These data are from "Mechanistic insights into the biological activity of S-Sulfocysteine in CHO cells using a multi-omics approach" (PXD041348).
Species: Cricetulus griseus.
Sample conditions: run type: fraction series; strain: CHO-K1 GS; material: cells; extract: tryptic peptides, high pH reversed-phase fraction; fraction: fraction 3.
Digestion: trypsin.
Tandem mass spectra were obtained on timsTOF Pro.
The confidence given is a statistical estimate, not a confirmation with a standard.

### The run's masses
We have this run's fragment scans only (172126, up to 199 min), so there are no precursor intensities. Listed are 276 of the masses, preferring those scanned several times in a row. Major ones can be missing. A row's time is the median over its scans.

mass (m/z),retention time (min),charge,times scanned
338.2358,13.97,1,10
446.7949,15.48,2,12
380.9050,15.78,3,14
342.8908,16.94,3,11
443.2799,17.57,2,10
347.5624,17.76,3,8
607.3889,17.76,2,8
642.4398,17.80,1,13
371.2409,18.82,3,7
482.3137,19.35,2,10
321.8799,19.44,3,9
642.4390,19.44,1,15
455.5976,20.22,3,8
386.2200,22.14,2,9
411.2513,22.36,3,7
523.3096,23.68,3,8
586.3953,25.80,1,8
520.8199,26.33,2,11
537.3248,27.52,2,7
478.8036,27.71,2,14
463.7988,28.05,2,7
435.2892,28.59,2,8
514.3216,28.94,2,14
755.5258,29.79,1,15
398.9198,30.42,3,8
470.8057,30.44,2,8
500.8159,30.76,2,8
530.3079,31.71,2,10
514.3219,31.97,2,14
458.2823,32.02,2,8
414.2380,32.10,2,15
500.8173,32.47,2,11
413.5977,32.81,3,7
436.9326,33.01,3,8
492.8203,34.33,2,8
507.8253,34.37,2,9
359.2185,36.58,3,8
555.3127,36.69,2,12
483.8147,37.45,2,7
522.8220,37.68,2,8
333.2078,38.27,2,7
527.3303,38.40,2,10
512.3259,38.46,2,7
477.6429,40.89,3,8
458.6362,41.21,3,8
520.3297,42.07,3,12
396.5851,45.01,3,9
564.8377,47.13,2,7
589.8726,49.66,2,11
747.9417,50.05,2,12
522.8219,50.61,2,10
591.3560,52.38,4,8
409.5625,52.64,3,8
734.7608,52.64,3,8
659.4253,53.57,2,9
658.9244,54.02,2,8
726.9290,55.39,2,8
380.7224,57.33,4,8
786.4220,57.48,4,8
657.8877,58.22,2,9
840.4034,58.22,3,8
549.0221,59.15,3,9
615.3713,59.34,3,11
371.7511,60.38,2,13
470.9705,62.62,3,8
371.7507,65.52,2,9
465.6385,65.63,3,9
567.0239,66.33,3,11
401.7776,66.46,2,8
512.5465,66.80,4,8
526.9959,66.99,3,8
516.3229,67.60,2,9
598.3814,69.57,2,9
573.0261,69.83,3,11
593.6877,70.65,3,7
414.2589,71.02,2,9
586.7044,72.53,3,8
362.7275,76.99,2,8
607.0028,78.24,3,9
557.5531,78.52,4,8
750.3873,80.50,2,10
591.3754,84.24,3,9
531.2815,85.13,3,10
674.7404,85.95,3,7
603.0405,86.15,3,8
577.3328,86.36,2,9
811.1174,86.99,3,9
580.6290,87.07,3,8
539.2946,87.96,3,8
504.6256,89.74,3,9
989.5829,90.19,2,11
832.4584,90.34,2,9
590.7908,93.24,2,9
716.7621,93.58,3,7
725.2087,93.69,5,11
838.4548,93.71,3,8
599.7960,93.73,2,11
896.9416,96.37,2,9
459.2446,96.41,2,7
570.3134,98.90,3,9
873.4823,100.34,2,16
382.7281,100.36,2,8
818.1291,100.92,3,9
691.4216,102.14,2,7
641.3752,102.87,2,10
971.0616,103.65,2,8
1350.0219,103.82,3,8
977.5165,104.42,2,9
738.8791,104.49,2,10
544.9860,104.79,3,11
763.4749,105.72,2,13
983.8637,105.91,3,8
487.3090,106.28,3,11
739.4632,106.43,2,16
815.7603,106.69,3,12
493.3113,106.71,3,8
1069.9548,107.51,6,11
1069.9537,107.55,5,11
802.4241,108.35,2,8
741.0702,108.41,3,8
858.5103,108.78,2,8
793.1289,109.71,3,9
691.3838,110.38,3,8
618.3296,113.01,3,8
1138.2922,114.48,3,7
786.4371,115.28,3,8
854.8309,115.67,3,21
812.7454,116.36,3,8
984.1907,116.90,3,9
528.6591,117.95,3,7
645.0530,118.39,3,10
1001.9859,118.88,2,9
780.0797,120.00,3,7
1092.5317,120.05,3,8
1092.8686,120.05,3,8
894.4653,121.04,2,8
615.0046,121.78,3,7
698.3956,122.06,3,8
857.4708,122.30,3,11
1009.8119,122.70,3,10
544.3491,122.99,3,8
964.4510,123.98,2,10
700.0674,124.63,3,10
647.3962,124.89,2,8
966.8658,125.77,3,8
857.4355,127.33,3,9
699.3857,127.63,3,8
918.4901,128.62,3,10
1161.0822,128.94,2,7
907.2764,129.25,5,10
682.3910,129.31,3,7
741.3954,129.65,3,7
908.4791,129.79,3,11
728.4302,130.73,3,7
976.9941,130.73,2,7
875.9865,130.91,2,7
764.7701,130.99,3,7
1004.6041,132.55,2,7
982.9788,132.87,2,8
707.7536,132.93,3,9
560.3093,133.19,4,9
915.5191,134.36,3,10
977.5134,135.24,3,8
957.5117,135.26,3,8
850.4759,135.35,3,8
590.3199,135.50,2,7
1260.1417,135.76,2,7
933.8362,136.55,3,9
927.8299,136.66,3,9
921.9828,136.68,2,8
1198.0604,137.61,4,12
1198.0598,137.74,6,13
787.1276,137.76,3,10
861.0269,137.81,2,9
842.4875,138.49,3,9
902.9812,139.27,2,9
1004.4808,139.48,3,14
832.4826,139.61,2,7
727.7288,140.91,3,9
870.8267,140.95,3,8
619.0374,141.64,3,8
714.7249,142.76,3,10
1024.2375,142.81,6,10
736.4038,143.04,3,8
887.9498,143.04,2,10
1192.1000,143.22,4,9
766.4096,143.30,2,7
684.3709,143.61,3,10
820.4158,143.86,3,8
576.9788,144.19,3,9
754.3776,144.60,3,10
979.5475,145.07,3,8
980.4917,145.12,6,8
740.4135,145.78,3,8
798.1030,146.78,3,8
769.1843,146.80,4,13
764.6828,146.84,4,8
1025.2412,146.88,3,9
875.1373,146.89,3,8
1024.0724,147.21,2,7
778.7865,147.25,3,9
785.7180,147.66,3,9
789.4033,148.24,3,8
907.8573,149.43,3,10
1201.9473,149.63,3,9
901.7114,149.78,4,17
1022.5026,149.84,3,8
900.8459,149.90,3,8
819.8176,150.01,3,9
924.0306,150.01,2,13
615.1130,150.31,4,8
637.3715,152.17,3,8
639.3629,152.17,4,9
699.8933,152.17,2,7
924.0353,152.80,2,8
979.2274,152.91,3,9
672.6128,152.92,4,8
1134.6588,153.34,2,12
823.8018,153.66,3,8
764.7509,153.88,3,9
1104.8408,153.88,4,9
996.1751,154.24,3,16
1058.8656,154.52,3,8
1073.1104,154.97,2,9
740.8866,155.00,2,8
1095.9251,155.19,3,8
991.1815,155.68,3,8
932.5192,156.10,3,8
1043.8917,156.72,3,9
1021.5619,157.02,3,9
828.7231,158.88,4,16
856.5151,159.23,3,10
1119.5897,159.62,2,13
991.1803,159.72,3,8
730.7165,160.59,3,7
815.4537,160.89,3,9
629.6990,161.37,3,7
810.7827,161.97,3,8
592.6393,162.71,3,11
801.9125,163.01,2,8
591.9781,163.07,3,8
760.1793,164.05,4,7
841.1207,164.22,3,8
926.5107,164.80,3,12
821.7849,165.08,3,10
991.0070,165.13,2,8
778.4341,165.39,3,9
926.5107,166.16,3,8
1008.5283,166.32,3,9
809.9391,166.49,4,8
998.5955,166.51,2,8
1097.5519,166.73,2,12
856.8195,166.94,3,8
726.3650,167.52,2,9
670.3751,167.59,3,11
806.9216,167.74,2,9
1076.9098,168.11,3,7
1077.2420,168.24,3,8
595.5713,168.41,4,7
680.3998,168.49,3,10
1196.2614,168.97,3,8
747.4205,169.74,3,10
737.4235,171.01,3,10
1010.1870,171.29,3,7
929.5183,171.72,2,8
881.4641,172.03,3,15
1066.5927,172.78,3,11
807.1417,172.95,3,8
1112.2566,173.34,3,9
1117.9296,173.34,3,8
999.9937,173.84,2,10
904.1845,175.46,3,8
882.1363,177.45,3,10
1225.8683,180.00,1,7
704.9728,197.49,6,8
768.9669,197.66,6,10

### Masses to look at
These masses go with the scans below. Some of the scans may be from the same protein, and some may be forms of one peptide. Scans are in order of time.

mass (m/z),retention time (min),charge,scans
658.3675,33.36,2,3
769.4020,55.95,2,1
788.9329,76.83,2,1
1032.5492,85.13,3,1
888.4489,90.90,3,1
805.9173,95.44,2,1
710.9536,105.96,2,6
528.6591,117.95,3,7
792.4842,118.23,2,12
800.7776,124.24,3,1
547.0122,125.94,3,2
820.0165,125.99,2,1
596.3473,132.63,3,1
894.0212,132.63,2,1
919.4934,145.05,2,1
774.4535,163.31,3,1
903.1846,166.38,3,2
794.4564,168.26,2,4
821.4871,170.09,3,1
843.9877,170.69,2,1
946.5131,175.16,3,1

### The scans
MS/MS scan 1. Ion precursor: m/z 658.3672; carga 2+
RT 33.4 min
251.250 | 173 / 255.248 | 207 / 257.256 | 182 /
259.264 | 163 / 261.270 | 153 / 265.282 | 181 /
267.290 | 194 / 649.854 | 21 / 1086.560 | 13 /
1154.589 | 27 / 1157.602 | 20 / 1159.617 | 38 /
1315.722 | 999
Rank 1: not identified

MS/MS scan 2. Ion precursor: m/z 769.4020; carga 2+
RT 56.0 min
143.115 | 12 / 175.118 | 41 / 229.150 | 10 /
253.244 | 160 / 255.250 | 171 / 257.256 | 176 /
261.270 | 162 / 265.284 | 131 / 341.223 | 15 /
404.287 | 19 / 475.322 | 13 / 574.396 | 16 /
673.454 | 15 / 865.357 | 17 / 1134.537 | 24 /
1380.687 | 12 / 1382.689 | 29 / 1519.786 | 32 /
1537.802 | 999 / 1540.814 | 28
Rank 1: (+304.21)-VAVVC(+57.02)SSNQNR (0.90)
Fragment annotation:
175.12  y1
404.29  b1
475.32  b2
574.40  b3
673.45  b4
865.36  y7
1134.54  y10

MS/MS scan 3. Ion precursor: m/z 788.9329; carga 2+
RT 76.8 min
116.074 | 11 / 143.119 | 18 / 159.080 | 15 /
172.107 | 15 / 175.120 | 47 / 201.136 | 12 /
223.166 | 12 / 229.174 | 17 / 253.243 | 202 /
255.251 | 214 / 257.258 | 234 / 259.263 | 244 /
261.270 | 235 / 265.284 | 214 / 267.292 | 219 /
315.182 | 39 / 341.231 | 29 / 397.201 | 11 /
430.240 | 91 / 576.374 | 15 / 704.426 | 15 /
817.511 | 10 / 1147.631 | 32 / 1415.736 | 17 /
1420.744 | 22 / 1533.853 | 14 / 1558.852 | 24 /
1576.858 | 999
Rank 1: (+304.21)-TGLQLSQDPTGR (0.90)
Fragment annotation:
175.12  y1
315.18  y3-H2O
430.24  y4
576.37  b3
704.43  b4
817.51  b5
1147.63  b8
1576.86  precursor

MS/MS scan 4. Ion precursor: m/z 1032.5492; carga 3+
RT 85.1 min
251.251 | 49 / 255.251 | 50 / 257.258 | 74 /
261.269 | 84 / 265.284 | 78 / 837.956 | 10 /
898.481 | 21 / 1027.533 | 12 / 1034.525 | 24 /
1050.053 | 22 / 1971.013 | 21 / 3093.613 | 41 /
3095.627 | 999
Rank 1: (+304.21)-K(+304.21)LTC(+57.02)DC(+57.02)TGQGGAIQVDSASSK(+304.21) (0.60)
Fragment annotation:
898.48  y6
1050.05  b14++
1971.01  b13
3095.63  precursor

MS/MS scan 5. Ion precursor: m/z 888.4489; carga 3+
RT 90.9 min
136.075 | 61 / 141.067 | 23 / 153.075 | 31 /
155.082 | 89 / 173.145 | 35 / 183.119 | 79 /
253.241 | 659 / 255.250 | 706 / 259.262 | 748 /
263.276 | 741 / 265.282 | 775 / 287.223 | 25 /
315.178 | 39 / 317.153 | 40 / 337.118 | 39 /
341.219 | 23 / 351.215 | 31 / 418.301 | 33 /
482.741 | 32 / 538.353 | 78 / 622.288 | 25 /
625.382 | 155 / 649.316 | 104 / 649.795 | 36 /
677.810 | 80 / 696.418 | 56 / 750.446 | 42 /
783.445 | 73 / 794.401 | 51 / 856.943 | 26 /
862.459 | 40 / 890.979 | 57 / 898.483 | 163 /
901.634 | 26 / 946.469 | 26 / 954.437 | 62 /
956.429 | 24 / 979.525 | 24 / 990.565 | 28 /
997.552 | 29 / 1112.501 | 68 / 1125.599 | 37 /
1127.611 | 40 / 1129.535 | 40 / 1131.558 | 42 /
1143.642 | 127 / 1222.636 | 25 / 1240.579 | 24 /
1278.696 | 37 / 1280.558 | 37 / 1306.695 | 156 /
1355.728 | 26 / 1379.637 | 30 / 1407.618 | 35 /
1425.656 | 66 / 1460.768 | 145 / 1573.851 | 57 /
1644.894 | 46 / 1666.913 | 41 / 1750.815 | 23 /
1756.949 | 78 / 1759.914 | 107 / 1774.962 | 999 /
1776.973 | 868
Rank 1: (+304.21)-LTC(+57.02)DC(+57.02)TGQGGAIQVDSASSK(+304.21) (0.90)
Fragment annotation:
418.30  b1
538.35  y2
625.38  y3
696.42  y4
783.45  y5
794.40  b4
898.48  y6
954.44  b5
979.53  y7-H2O
997.55  y7
1112.50  b7
1125.60  y8
1240.58  b8
1280.56  b9-NH3
1407.62  b11-H2O
1425.66  b11

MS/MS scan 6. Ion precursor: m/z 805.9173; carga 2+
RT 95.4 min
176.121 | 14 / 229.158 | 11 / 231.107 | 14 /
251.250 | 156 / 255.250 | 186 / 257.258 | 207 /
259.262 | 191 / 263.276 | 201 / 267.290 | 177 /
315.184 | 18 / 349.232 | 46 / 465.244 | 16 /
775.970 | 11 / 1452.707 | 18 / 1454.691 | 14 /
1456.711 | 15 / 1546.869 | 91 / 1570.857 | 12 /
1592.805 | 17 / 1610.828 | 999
Rank 1: (+304.21)-C(+57.02)MASALAQEAVR (0.60)
Fragment annotation:
465.24  b1
1610.83  precursor

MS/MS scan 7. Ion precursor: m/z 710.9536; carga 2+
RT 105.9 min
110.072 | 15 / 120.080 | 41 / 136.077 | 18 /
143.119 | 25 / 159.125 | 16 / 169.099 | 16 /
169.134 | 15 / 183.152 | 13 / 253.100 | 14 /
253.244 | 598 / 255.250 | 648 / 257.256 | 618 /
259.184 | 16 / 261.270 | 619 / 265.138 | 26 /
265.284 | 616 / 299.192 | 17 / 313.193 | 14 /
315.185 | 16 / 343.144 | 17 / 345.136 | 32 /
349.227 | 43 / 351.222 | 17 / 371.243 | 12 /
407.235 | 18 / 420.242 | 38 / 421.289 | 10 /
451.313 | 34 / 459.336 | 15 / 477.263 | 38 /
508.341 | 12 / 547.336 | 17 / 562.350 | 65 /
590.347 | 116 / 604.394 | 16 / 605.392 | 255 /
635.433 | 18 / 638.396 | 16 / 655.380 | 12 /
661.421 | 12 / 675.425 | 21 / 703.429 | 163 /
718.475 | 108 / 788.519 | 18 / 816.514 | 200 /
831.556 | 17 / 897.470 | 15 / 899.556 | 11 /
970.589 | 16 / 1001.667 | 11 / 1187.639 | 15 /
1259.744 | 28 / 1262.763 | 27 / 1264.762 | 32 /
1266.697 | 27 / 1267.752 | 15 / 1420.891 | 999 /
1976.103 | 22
Rank 1: (+304.21)-DGIILPGK(+304.21) (0.99)
Fragment annotation:
420.24  b1
477.26  b2
508.34  y2
562.35  a3
590.35  b3
605.39  y3
703.43  b4
718.48  y4
788.52  a5
816.51  b5
831.56  y5
970.59  b7
1001.67  y7
1420.89  precursor

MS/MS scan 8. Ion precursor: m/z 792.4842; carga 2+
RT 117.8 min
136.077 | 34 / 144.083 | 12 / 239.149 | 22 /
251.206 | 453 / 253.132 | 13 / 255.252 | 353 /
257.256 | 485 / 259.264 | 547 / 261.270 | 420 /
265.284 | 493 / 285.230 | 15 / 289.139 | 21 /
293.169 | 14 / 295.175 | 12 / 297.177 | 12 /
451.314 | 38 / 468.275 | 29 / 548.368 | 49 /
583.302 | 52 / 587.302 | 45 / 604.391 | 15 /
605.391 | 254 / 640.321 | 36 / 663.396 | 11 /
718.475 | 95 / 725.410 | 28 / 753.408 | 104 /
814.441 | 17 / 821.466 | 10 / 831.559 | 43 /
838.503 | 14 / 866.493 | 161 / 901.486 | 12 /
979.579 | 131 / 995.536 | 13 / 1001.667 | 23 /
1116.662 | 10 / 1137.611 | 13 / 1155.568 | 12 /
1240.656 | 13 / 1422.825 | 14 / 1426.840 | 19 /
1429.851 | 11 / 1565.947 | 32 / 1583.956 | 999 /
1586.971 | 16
Relative to scan 7, the neutral mass is about 163.06 Da heavier. The peaks in common include that scan's y3, y4, y5 and y7. Moved by the same mass: that scan's b1 to 583.30 (b2 here), b2 to 640.32 (b3 here), b3 to 753.41 (b4 here), b4 to 866.49 (b5 here), b5 to 979.58 (b6 here).
Rank 1: (+304.21)-YDGIILPGK(+304.21) (0.98)
Fragment annotation:
136.08  immonium Y
451.31  y1
468.28  b1
583.30  b2
605.39  y3
640.32  b3
718.48  y4
725.41  a4
753.41  b4
831.56  y5
866.49  b5
979.58  b6
1001.67  y7
1583.96  precursor

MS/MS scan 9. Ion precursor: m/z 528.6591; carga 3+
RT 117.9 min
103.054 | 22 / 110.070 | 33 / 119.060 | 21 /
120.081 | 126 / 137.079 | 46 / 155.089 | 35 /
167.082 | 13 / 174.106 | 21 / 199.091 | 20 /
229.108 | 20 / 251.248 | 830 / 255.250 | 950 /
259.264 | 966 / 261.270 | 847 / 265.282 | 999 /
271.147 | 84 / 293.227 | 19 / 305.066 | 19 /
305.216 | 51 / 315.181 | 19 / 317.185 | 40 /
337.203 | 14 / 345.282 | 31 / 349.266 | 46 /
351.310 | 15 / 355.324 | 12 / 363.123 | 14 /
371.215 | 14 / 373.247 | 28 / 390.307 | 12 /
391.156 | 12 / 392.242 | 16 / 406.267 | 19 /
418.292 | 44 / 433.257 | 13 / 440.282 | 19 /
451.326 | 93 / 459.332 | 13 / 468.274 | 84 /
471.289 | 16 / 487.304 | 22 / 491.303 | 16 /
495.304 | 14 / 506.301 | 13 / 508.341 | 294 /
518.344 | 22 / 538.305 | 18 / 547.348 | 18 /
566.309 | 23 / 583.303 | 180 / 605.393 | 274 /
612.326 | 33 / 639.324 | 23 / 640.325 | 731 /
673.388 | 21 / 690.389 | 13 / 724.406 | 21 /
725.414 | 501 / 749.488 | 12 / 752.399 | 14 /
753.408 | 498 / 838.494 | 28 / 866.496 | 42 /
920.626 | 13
The same neutral mass as scan 8, in a different charge state and at about the same time. Recurring here: that scan's b1, b2, b3, b4, b5 and y3.
Rank 1: (+304.21)-YDGIILPGK(+304.21) (0.99)
Fragment annotation:
305.22  whole tag
440.28  a1
468.27  b1
508.34  y2
583.30  b2
605.39  y3
612.33  a3
640.33  b3
725.41  a4
753.41  b4
838.49  a5
866.50  b5

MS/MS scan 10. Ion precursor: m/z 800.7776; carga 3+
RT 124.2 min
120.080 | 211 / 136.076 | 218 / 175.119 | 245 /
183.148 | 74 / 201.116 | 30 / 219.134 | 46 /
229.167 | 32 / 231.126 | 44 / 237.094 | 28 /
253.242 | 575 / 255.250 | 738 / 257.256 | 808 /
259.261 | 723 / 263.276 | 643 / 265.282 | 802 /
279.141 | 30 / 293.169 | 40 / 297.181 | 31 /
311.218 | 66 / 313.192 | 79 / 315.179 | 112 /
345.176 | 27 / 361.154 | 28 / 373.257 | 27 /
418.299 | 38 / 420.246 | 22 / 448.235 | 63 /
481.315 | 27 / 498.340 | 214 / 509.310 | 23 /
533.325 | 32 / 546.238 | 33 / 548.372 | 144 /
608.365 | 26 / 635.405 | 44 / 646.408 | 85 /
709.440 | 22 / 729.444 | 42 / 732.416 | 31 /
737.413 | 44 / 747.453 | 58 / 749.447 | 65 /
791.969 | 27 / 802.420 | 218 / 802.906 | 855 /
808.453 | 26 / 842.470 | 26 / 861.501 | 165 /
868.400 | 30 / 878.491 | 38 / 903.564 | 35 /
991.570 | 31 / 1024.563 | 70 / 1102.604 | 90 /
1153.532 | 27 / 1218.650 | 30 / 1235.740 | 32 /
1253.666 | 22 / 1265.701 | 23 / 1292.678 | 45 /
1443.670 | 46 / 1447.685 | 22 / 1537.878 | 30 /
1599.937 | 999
Rank 1: (+304.21)-DLLTNYQTGVLENSPK(+304.21) (0.90)
Fragment annotation:
136.08  immonium Y
420.25  b1
533.33  b2
548.37  y2
635.41  y3
646.41  b3
729.44  b4-H2O
732.42  y4-NH3
747.45  b4
749.45  y4
861.50  b5
878.49  y5
991.57  y6
1024.56  b6
1253.67  b8
1292.68  b9-H2O

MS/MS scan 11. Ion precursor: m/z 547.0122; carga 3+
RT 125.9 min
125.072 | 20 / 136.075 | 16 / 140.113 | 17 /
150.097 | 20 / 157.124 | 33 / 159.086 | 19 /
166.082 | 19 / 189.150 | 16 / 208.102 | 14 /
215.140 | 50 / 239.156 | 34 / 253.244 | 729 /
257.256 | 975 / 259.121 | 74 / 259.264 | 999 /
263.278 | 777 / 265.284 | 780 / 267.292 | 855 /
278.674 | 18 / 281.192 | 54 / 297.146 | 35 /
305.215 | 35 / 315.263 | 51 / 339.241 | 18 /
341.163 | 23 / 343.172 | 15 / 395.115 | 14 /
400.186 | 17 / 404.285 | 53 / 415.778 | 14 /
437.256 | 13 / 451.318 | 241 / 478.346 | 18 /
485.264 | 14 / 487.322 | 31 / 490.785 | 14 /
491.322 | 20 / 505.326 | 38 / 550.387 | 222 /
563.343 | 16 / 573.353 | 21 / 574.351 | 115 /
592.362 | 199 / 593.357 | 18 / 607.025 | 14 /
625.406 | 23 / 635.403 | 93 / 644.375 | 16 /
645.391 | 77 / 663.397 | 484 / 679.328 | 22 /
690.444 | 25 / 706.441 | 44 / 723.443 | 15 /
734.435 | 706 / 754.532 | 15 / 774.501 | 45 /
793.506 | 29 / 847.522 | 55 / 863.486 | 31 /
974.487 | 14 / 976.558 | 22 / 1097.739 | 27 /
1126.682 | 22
Rank 1: (+304.21)-VTSAALELVK(+304.21) (0.99)
Fragment annotation:
305.22  whole tag
404.29  b1
451.32  y1
487.32  b2-H2O
505.33  b2
550.39  y2
574.35  b3-H2O
592.36  b3
635.40  a4
645.39  b4-H2O
663.40  b4
706.44  a5
734.44  b5
774.50  y4-H2O
847.52  b6
976.56  b7

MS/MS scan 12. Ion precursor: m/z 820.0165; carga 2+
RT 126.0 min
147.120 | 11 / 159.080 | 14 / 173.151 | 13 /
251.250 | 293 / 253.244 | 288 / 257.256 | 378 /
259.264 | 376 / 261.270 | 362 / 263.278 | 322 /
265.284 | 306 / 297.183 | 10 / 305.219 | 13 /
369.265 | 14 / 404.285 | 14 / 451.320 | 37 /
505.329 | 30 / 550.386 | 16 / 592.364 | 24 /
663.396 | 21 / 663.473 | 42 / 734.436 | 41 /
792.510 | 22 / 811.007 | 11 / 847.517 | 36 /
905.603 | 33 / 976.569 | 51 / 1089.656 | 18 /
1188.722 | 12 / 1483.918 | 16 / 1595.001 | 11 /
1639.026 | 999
The same neutral mass as scan 11, in a different charge state and at about the same time. The peaks in common include that scan's b2, b3, b4, b5, b6, b7, y1 and y2.
Rank 1: (+304.21)-VTSAALELVK(+304.21) (0.90)
Fragment annotation:
404.29  b1
451.32  y1
505.33  b2
550.39  y2
592.36  b3
663.40  b4
663.47  y3
734.44  b5
792.51  y4
811.01  precursor-H2O++
847.52  b6
905.60  y5
976.57  b7
1089.66  b8
1188.72  b9
1639.03  precursor

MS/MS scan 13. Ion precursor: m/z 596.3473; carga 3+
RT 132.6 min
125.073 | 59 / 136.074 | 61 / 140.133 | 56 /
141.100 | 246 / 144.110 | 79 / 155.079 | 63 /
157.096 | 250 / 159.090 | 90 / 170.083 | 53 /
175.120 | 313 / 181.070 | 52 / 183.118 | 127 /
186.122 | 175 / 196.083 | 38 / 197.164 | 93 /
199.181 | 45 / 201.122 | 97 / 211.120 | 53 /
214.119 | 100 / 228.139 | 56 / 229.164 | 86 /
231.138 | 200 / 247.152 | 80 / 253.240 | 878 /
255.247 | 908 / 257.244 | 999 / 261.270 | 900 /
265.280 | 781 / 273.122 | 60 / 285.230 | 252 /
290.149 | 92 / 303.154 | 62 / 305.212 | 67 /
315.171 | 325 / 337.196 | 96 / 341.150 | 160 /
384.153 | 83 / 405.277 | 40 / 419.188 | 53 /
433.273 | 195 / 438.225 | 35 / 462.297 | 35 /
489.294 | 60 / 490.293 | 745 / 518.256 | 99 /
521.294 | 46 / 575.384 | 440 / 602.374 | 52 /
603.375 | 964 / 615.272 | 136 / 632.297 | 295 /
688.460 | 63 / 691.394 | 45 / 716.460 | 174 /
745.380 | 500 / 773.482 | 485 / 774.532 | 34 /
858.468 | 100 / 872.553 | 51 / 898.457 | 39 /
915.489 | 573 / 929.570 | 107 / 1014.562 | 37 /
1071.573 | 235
Rank 1: (+304.21)-QGLIGVGLINVEDR (0.99)
Fragment annotation:
157.10  GV internal
175.12  y1
186.12  NV-CO internal
214.12  NV internal
273.12  y2-NH3
290.15  y2
305.21  whole tag
405.28  a1
419.19  y3
433.27  b1
462.30  a2
490.29  b2
518.26  y4
575.38  a3
603.38  b3
615.27  y5-NH3
632.30  y5
716.46  b4
745.38  y6
773.48  b5
858.47  y7
872.55  b6
898.46  y8-NH3
915.49  y8
929.57  b7
1014.56  y9
1071.57  y10

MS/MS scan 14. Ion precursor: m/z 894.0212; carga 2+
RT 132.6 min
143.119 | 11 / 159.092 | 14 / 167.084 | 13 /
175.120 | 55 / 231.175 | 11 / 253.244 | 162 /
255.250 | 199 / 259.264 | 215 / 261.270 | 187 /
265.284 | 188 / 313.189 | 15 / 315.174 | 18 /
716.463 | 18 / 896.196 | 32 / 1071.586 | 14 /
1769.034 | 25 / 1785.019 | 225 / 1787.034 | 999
Same neutral mass as scan 13, in a different charge state and at about the same time. The peaks in common include that scan's b4, y1 and y10.
Rank 1: (+304.21)-QGLIGVGLINVEDR (0.60)
Fragment annotation:
175.12  y1
716.46  b4
1071.59  y10
1787.03  precursor

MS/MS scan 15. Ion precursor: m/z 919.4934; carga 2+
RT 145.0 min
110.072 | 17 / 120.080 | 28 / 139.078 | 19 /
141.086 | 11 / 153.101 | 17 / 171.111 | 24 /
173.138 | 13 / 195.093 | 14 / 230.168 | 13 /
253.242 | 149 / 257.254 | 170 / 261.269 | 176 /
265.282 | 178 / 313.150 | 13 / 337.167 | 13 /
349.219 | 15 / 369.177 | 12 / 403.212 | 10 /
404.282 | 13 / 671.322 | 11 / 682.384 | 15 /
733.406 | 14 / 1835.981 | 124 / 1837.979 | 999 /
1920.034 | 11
Rank 1: (+304.21)-VVDDLNPMLNFTR (0.60)
Fragment annotation:
120.08  immonium F
404.28  b1
733.41  b4
1837.98  precursor

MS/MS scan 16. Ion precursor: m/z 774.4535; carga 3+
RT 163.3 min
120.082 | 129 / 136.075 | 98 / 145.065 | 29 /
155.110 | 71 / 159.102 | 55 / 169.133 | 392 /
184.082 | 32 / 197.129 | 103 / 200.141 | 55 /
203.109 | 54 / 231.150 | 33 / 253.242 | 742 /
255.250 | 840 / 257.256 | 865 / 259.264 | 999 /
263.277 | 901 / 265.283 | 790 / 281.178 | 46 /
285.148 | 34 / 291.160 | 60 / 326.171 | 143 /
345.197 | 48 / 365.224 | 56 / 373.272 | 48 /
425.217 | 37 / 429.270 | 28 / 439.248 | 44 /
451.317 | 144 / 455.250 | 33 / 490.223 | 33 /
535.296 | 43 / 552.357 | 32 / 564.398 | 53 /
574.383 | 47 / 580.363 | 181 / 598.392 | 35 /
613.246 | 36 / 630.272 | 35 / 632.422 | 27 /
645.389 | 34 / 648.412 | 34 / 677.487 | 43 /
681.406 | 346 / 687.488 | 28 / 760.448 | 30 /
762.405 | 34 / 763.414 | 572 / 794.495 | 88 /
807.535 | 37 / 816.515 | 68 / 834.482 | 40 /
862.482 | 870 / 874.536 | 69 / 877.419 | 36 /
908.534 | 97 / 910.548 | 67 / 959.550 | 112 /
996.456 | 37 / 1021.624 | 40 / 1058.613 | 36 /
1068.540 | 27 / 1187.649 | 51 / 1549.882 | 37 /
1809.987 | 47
Rank 1: (+304.21)-TEIDVPVEILNITEK(+304.21) (0.99)
Fragment annotation:
326.17  PVE internal
451.32  y1
535.30  b2
580.36  y2
681.41  y3
763.41  b4
794.50  y4
862.48  b5
908.53  y5
959.55  b6
1021.62  y6
1058.61  b7
1187.65  b8

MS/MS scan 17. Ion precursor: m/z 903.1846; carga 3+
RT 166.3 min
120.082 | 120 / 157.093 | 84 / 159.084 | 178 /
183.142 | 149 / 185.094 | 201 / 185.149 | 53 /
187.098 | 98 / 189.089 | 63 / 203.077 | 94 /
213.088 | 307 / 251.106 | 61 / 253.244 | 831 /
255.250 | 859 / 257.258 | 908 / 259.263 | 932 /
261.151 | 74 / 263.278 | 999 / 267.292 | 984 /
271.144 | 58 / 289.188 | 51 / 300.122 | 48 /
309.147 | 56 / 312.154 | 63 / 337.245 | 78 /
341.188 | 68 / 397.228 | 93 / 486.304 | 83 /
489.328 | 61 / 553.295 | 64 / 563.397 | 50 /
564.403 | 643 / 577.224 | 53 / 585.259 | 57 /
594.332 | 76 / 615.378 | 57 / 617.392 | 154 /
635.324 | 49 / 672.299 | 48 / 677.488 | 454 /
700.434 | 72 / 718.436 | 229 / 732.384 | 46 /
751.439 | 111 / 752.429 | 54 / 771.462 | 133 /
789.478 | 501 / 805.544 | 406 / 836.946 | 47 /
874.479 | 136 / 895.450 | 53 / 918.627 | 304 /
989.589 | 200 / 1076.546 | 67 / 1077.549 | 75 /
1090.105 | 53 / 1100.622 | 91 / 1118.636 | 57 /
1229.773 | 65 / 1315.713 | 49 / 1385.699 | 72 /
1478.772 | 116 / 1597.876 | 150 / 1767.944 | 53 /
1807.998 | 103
Rank 1: (+304.21)-ALQTALSESADSPDVLQILK(+304.21) (0.99)
Fragment annotation:
312.15  PDV internal
489.33  b2
553.30  PDVLQ internal
564.40  y2
617.39  b3
677.49  y3
700.43  b4-H2O
718.44  b4
771.46  b5-H2O
789.48  b5
805.54  y4
918.63  y5
989.59  b7
1100.62  b8-H2O
1118.64  b8
1229.77  y8
1478.77  b12

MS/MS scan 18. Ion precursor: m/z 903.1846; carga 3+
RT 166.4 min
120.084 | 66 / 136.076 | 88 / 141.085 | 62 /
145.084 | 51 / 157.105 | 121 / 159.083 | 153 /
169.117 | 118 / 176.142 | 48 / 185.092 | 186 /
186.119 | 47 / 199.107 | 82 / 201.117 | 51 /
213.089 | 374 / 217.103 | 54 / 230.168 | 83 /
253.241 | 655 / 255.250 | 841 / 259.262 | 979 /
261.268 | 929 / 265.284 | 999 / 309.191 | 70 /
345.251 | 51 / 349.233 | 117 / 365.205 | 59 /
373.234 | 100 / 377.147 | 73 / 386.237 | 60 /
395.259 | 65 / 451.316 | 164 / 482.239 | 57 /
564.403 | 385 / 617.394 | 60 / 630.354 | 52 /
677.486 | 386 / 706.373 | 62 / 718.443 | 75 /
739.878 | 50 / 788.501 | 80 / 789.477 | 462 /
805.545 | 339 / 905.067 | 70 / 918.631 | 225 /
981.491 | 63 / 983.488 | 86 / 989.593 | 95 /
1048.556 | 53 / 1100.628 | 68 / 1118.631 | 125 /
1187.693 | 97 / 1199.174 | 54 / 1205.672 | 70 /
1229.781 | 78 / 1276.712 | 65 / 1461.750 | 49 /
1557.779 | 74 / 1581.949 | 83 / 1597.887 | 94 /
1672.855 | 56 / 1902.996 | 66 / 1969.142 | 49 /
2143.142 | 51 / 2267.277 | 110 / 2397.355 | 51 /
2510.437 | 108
Same precursor as scan 17 and at about the same time. Shared peaks include that scan's b5, b7, b8, y2, y3, y4, y5 and y8.
Rank 1: (+304.21)-ALQTALSESADSPDVLQILK(+304.21) (0.99)
Fragment annotation:
451.32  y1
564.40  y2
617.39  b3
677.49  y3
718.44  b4
789.48  b5
805.55  y4
918.63  y5
989.59  b7
1100.63  b8-H2O
1118.63  b8
1205.67  b9
1229.78  y8
1276.71  b10
1461.75  b12-NH3
1903.00  b16

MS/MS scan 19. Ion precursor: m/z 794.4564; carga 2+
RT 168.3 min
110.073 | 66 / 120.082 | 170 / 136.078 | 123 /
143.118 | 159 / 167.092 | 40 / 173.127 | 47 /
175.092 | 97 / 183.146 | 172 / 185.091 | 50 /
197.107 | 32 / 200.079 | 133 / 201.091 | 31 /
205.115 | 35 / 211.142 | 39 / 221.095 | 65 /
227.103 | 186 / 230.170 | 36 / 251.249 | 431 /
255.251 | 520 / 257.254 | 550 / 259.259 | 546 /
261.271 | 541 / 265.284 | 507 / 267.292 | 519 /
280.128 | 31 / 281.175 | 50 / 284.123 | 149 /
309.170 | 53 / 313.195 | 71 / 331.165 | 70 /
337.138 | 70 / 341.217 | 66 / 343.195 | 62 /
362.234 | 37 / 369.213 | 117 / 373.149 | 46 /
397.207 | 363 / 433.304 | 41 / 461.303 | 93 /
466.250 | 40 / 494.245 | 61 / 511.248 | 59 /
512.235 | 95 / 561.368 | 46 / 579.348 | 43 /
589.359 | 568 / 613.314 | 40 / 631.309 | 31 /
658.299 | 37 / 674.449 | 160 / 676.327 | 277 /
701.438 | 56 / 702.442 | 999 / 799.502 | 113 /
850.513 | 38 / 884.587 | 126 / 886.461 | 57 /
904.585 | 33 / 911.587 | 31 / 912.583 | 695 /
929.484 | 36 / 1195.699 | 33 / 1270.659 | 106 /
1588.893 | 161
Rank 1: (+304.21)-GVQIPLPEGINF (0.99)
Fragment annotation:
120.08  immonium F
280.13  y2
284.12  PEG internal
341.22  VQI internal
362.23  b1
397.21  LPEG internal
433.30  a2
461.30  b2
511.25  PEGIN internal
561.37  a3
589.36  b3
674.45  a4
676.33  y6
702.44  b4
799.50  b5
884.59  a6
886.46  y8
912.58  b6
1195.70  b9

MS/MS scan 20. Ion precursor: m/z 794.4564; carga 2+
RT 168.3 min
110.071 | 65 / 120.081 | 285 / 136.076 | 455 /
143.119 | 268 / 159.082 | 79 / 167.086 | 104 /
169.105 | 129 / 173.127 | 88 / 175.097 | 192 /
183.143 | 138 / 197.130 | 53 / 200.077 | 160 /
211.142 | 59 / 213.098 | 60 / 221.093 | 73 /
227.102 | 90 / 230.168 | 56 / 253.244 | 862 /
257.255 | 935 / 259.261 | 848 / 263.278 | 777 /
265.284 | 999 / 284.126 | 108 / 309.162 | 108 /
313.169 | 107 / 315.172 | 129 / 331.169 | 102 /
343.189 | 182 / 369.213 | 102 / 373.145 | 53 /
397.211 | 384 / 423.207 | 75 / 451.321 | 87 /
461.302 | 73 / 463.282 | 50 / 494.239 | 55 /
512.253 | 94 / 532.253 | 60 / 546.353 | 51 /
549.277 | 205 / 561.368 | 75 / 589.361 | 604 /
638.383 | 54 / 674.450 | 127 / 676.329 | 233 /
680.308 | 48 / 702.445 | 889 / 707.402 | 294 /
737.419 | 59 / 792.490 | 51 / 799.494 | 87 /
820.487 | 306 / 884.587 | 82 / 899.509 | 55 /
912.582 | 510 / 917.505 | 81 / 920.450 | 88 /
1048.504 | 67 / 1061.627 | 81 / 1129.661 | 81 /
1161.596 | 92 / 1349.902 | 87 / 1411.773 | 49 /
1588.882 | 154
The same precursor as scan 19 and at about the same time. Recurring here: that scan's b2, b3, b4, b5, b6 and y6.
Rank 1: (+304.21)-GVQIPLPEGINF (0.55)
Fragment annotation:
120.08  immonium F
461.30  b2
561.37  a3
589.36  b3
674.45  a4
676.33  y6
702.45  b4
799.49  b5
884.59  a6
912.58  b6

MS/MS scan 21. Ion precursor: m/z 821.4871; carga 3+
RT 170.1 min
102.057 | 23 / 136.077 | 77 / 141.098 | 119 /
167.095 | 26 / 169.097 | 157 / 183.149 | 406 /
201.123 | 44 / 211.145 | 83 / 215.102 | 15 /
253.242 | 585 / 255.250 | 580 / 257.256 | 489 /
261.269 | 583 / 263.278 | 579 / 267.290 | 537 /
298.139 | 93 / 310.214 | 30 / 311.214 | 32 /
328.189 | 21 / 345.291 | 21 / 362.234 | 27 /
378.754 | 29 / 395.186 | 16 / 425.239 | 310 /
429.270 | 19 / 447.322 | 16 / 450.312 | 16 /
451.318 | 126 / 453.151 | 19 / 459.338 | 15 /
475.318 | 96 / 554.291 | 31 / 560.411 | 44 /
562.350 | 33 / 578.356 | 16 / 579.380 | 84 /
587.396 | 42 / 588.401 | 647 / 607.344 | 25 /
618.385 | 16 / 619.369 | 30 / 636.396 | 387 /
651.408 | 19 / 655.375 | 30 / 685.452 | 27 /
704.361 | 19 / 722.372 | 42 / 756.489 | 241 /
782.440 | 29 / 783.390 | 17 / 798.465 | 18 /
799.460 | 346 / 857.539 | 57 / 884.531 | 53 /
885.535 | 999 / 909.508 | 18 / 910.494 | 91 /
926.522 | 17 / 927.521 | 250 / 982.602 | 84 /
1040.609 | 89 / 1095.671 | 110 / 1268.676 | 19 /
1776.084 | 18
Rank 1: (+304.21)-GLLPAEPIVDILQYGQK(+304.21) (0.99)
Fragment annotation:
136.08  immonium Y
169.10  PA internal
183.15  LP-CO internal
211.15  LP internal
215.10  VD internal
298.14  PAE internal
310.21  PIV internal
362.23  b1
425.24  PIVD internal
447.32  a2
451.32  y1
475.32  b2
560.41  a3
562.35  y2-NH3
579.38  y2
588.40  b3
607.34  PAEPIV internal
618.39  y3-H2O
619.37  y3-NH3
636.40  y3
651.41  PIVDIL internal
685.45  b4
756.49  b5
782.44  y4-NH3
799.46  y4
857.54  a6
885.54  b6
910.49  y5-NH3
927.52  y5
1040.61  y6
1095.67  b8

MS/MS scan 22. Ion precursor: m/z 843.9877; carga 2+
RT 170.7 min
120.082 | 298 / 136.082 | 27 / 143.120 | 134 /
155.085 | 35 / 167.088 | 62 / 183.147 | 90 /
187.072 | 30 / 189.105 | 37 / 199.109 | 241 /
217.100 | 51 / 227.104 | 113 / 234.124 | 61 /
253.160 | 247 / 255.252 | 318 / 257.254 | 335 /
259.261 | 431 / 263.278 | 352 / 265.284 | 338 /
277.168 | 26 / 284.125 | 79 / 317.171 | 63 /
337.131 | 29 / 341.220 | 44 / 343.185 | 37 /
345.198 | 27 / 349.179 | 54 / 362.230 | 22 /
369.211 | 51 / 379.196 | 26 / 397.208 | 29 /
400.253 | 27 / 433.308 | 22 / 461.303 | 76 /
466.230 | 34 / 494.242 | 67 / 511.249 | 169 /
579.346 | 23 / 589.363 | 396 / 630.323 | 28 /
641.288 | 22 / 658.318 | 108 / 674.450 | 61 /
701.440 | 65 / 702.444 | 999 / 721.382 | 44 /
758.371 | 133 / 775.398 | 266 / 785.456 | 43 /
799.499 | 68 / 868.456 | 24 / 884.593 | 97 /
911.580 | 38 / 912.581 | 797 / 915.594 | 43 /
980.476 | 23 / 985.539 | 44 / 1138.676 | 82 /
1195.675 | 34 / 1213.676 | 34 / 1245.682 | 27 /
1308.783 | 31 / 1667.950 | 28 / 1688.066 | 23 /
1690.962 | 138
Against scan 19, this peptide measures about 99.06 Da heavier. Recurring here: that scan's b2, b3, b4, b5 and b6. Moved by the same mass: that scan's y2 to 379.20 (y3 here), y6 to 775.40 (y7 here), y8 to 985.54 (y9 here).
Rank 1: (+304.21)-GVQIPLPEGINFV (0.99)
Fragment annotation:
120.08  immonium F
187.07  EG internal
199.11  PE-CO internal
227.10  PE internal
284.13  PEG internal
341.22  VQI internal
379.20  y3
397.21  LPEG internal
433.31  a2
461.30  b2
511.25  PEGIN internal
589.36  b3
658.32  PEGINF internal
674.45  a4
702.44  b4
758.37  y7-NH3
775.40  y7
799.50  b5
912.58  b6
985.54  y9
1138.68  b8
1308.78  b10

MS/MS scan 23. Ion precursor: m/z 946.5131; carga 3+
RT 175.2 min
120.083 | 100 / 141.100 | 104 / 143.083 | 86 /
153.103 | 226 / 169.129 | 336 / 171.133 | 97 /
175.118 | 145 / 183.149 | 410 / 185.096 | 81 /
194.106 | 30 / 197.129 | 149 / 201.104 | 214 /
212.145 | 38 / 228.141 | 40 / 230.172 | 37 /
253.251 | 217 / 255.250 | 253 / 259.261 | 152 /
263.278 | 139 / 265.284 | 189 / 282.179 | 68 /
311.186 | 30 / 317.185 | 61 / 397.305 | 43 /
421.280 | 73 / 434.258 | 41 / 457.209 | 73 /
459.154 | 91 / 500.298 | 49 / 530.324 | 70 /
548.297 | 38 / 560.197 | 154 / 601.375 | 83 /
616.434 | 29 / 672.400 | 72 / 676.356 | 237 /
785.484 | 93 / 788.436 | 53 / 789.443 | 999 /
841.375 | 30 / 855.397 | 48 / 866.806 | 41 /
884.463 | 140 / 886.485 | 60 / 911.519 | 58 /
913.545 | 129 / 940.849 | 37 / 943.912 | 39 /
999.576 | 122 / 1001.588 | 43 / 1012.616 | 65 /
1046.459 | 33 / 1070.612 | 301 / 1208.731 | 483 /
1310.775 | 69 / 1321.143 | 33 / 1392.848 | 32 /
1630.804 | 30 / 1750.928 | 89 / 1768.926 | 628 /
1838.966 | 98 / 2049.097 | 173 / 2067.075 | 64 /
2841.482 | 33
Rank 1: (+304.21)-ENQLPLAPMDDTPVVQIAAEILR (0.99)
Fragment annotation:
175.12  y1
197.13  PV internal
282.18  PLA internal
434.26  b1
459.15  PMDD internal
530.32  y4
548.30  b2
560.20  PMDDT internal
672.40  y6
676.36  b3
785.48  y7
789.44  b4
884.46  y16++
886.49  b5
913.55  y8
940.85  precursor-NH3+++
999.58  b6
1012.62  y9
1070.61  b7
1208.73  y11
1838.97  y17
2049.10  y19

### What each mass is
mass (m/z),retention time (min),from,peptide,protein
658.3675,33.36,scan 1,unlabelled,-
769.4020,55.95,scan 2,(+304.21)-VAVVC(+57.02)SSNQNR,protein-serine/threonine phosphatase (A0A061IIS0)
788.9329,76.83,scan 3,(+304.21)-TGLQLSQDPTGR,Pltp
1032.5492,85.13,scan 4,(+304.21)-K(+304.21)LTC(+57.02)DC(+57.02)TGQGGAIQVDSASSK(+304.21) (uncertain),"Tradd, if the peptide is right"
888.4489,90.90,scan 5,(+304.21)-LTC(+57.02)DC(+57.02)TGQGGAIQVDSASSK(+304.21),Tradd
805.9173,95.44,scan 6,(+304.21)-C(+57.02)MASALAQEAVR (uncertain),"Tradd, if the peptide is right"
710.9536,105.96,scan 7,(+304.21)-DGIILPGK(+304.21),Large ribosomal subunit protein uL5 (A0A9J7F991)
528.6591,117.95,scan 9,(+304.21)-YDGIILPGK(+304.21),Large ribosomal subunit protein uL5 (A0A9J7F991)
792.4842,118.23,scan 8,(+304.21)-YDGIILPGK(+304.21),Large ribosomal subunit protein uL5 (A0A9J7F991)
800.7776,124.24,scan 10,(+304.21)-DLLTNYQTGVLENSPK(+304.21),Metabotropic glutamate receptor 2 (A0A061IBC8)
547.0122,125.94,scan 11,(+304.21)-VTSAALELVK(+304.21),Pltp
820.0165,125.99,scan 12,(+304.21)-VTSAALELVK(+304.21),Pltp
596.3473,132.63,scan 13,(+304.21)-QGLIGVGLINVEDR,Sbno1
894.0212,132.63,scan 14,(+304.21)-QGLIGVGLINVEDR (uncertain),"Sbno1, if the peptide is right"
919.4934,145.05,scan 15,(+304.21)-VVDDLNPMLNFTR (uncertain),"Metabotropic glutamate receptor 2 (A0A061IBC8), if the peptide is right"
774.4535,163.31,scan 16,(+304.21)-TEIDVPVEILNITEK(+304.21),Sbno1
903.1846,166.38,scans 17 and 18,(+304.21)-ALQTALSESADSPDVLQILK(+304.21),Tradd
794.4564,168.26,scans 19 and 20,(+304.21)-GVQIPLPEGINF,Pltp
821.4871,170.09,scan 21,(+304.21)-GLLPAEPIVDILQYGQK(+304.21),"Transforming, acidic coiled-coil containing protein 3 (A0A8C2MX38)"
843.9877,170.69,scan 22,(+304.21)-GVQIPLPEGINFV,Pltp
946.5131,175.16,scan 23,(+304.21)-ENQLPLAPMDDTPVVQIAAEILR,"Transforming, acidic coiled-coil containing protein 3 (A0A8C2MX38)"

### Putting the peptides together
- Scans 3, 11, 12, 19 and 22: 4 peptides of Phospholipid transfer protein (Pltp, G3H8V4). These scans cover residues 26-35, 127-138 and 433-445 of its 493 residues. Scan 20 may belong here too.
- Scans 5, 17 and 18: 2 peptides of Tumor necrosis factor receptor type 1-associated DEATH domain protein (Tradd, A0A061I729). These scans cover residues 44-63 and 162-181 of its 310 residues. Scans 4 and 6 may belong here too.
- Scans 7, 8 and 9: 2 peptides of Large ribosomal subunit protein uL5 (LOC113833473, A0A9J7F991). These scans cover residues 173-181 of its 181 residues.
- Scans 13 and 16: 2 peptides of Protein strawberry notch homolog 1 (Sbno1, A0A8C2MLK1). These scans cover residues 910-924 and 1076-1089 of its 1392 residues. Scan 14 may belong here too.
- Scans 21 and 23: 2 peptides of Transforming, acidic coiled-coil containing protein 3 (A0A8C2MX38). These scans cover residues 101-123 and 437-453 of its 649 residues.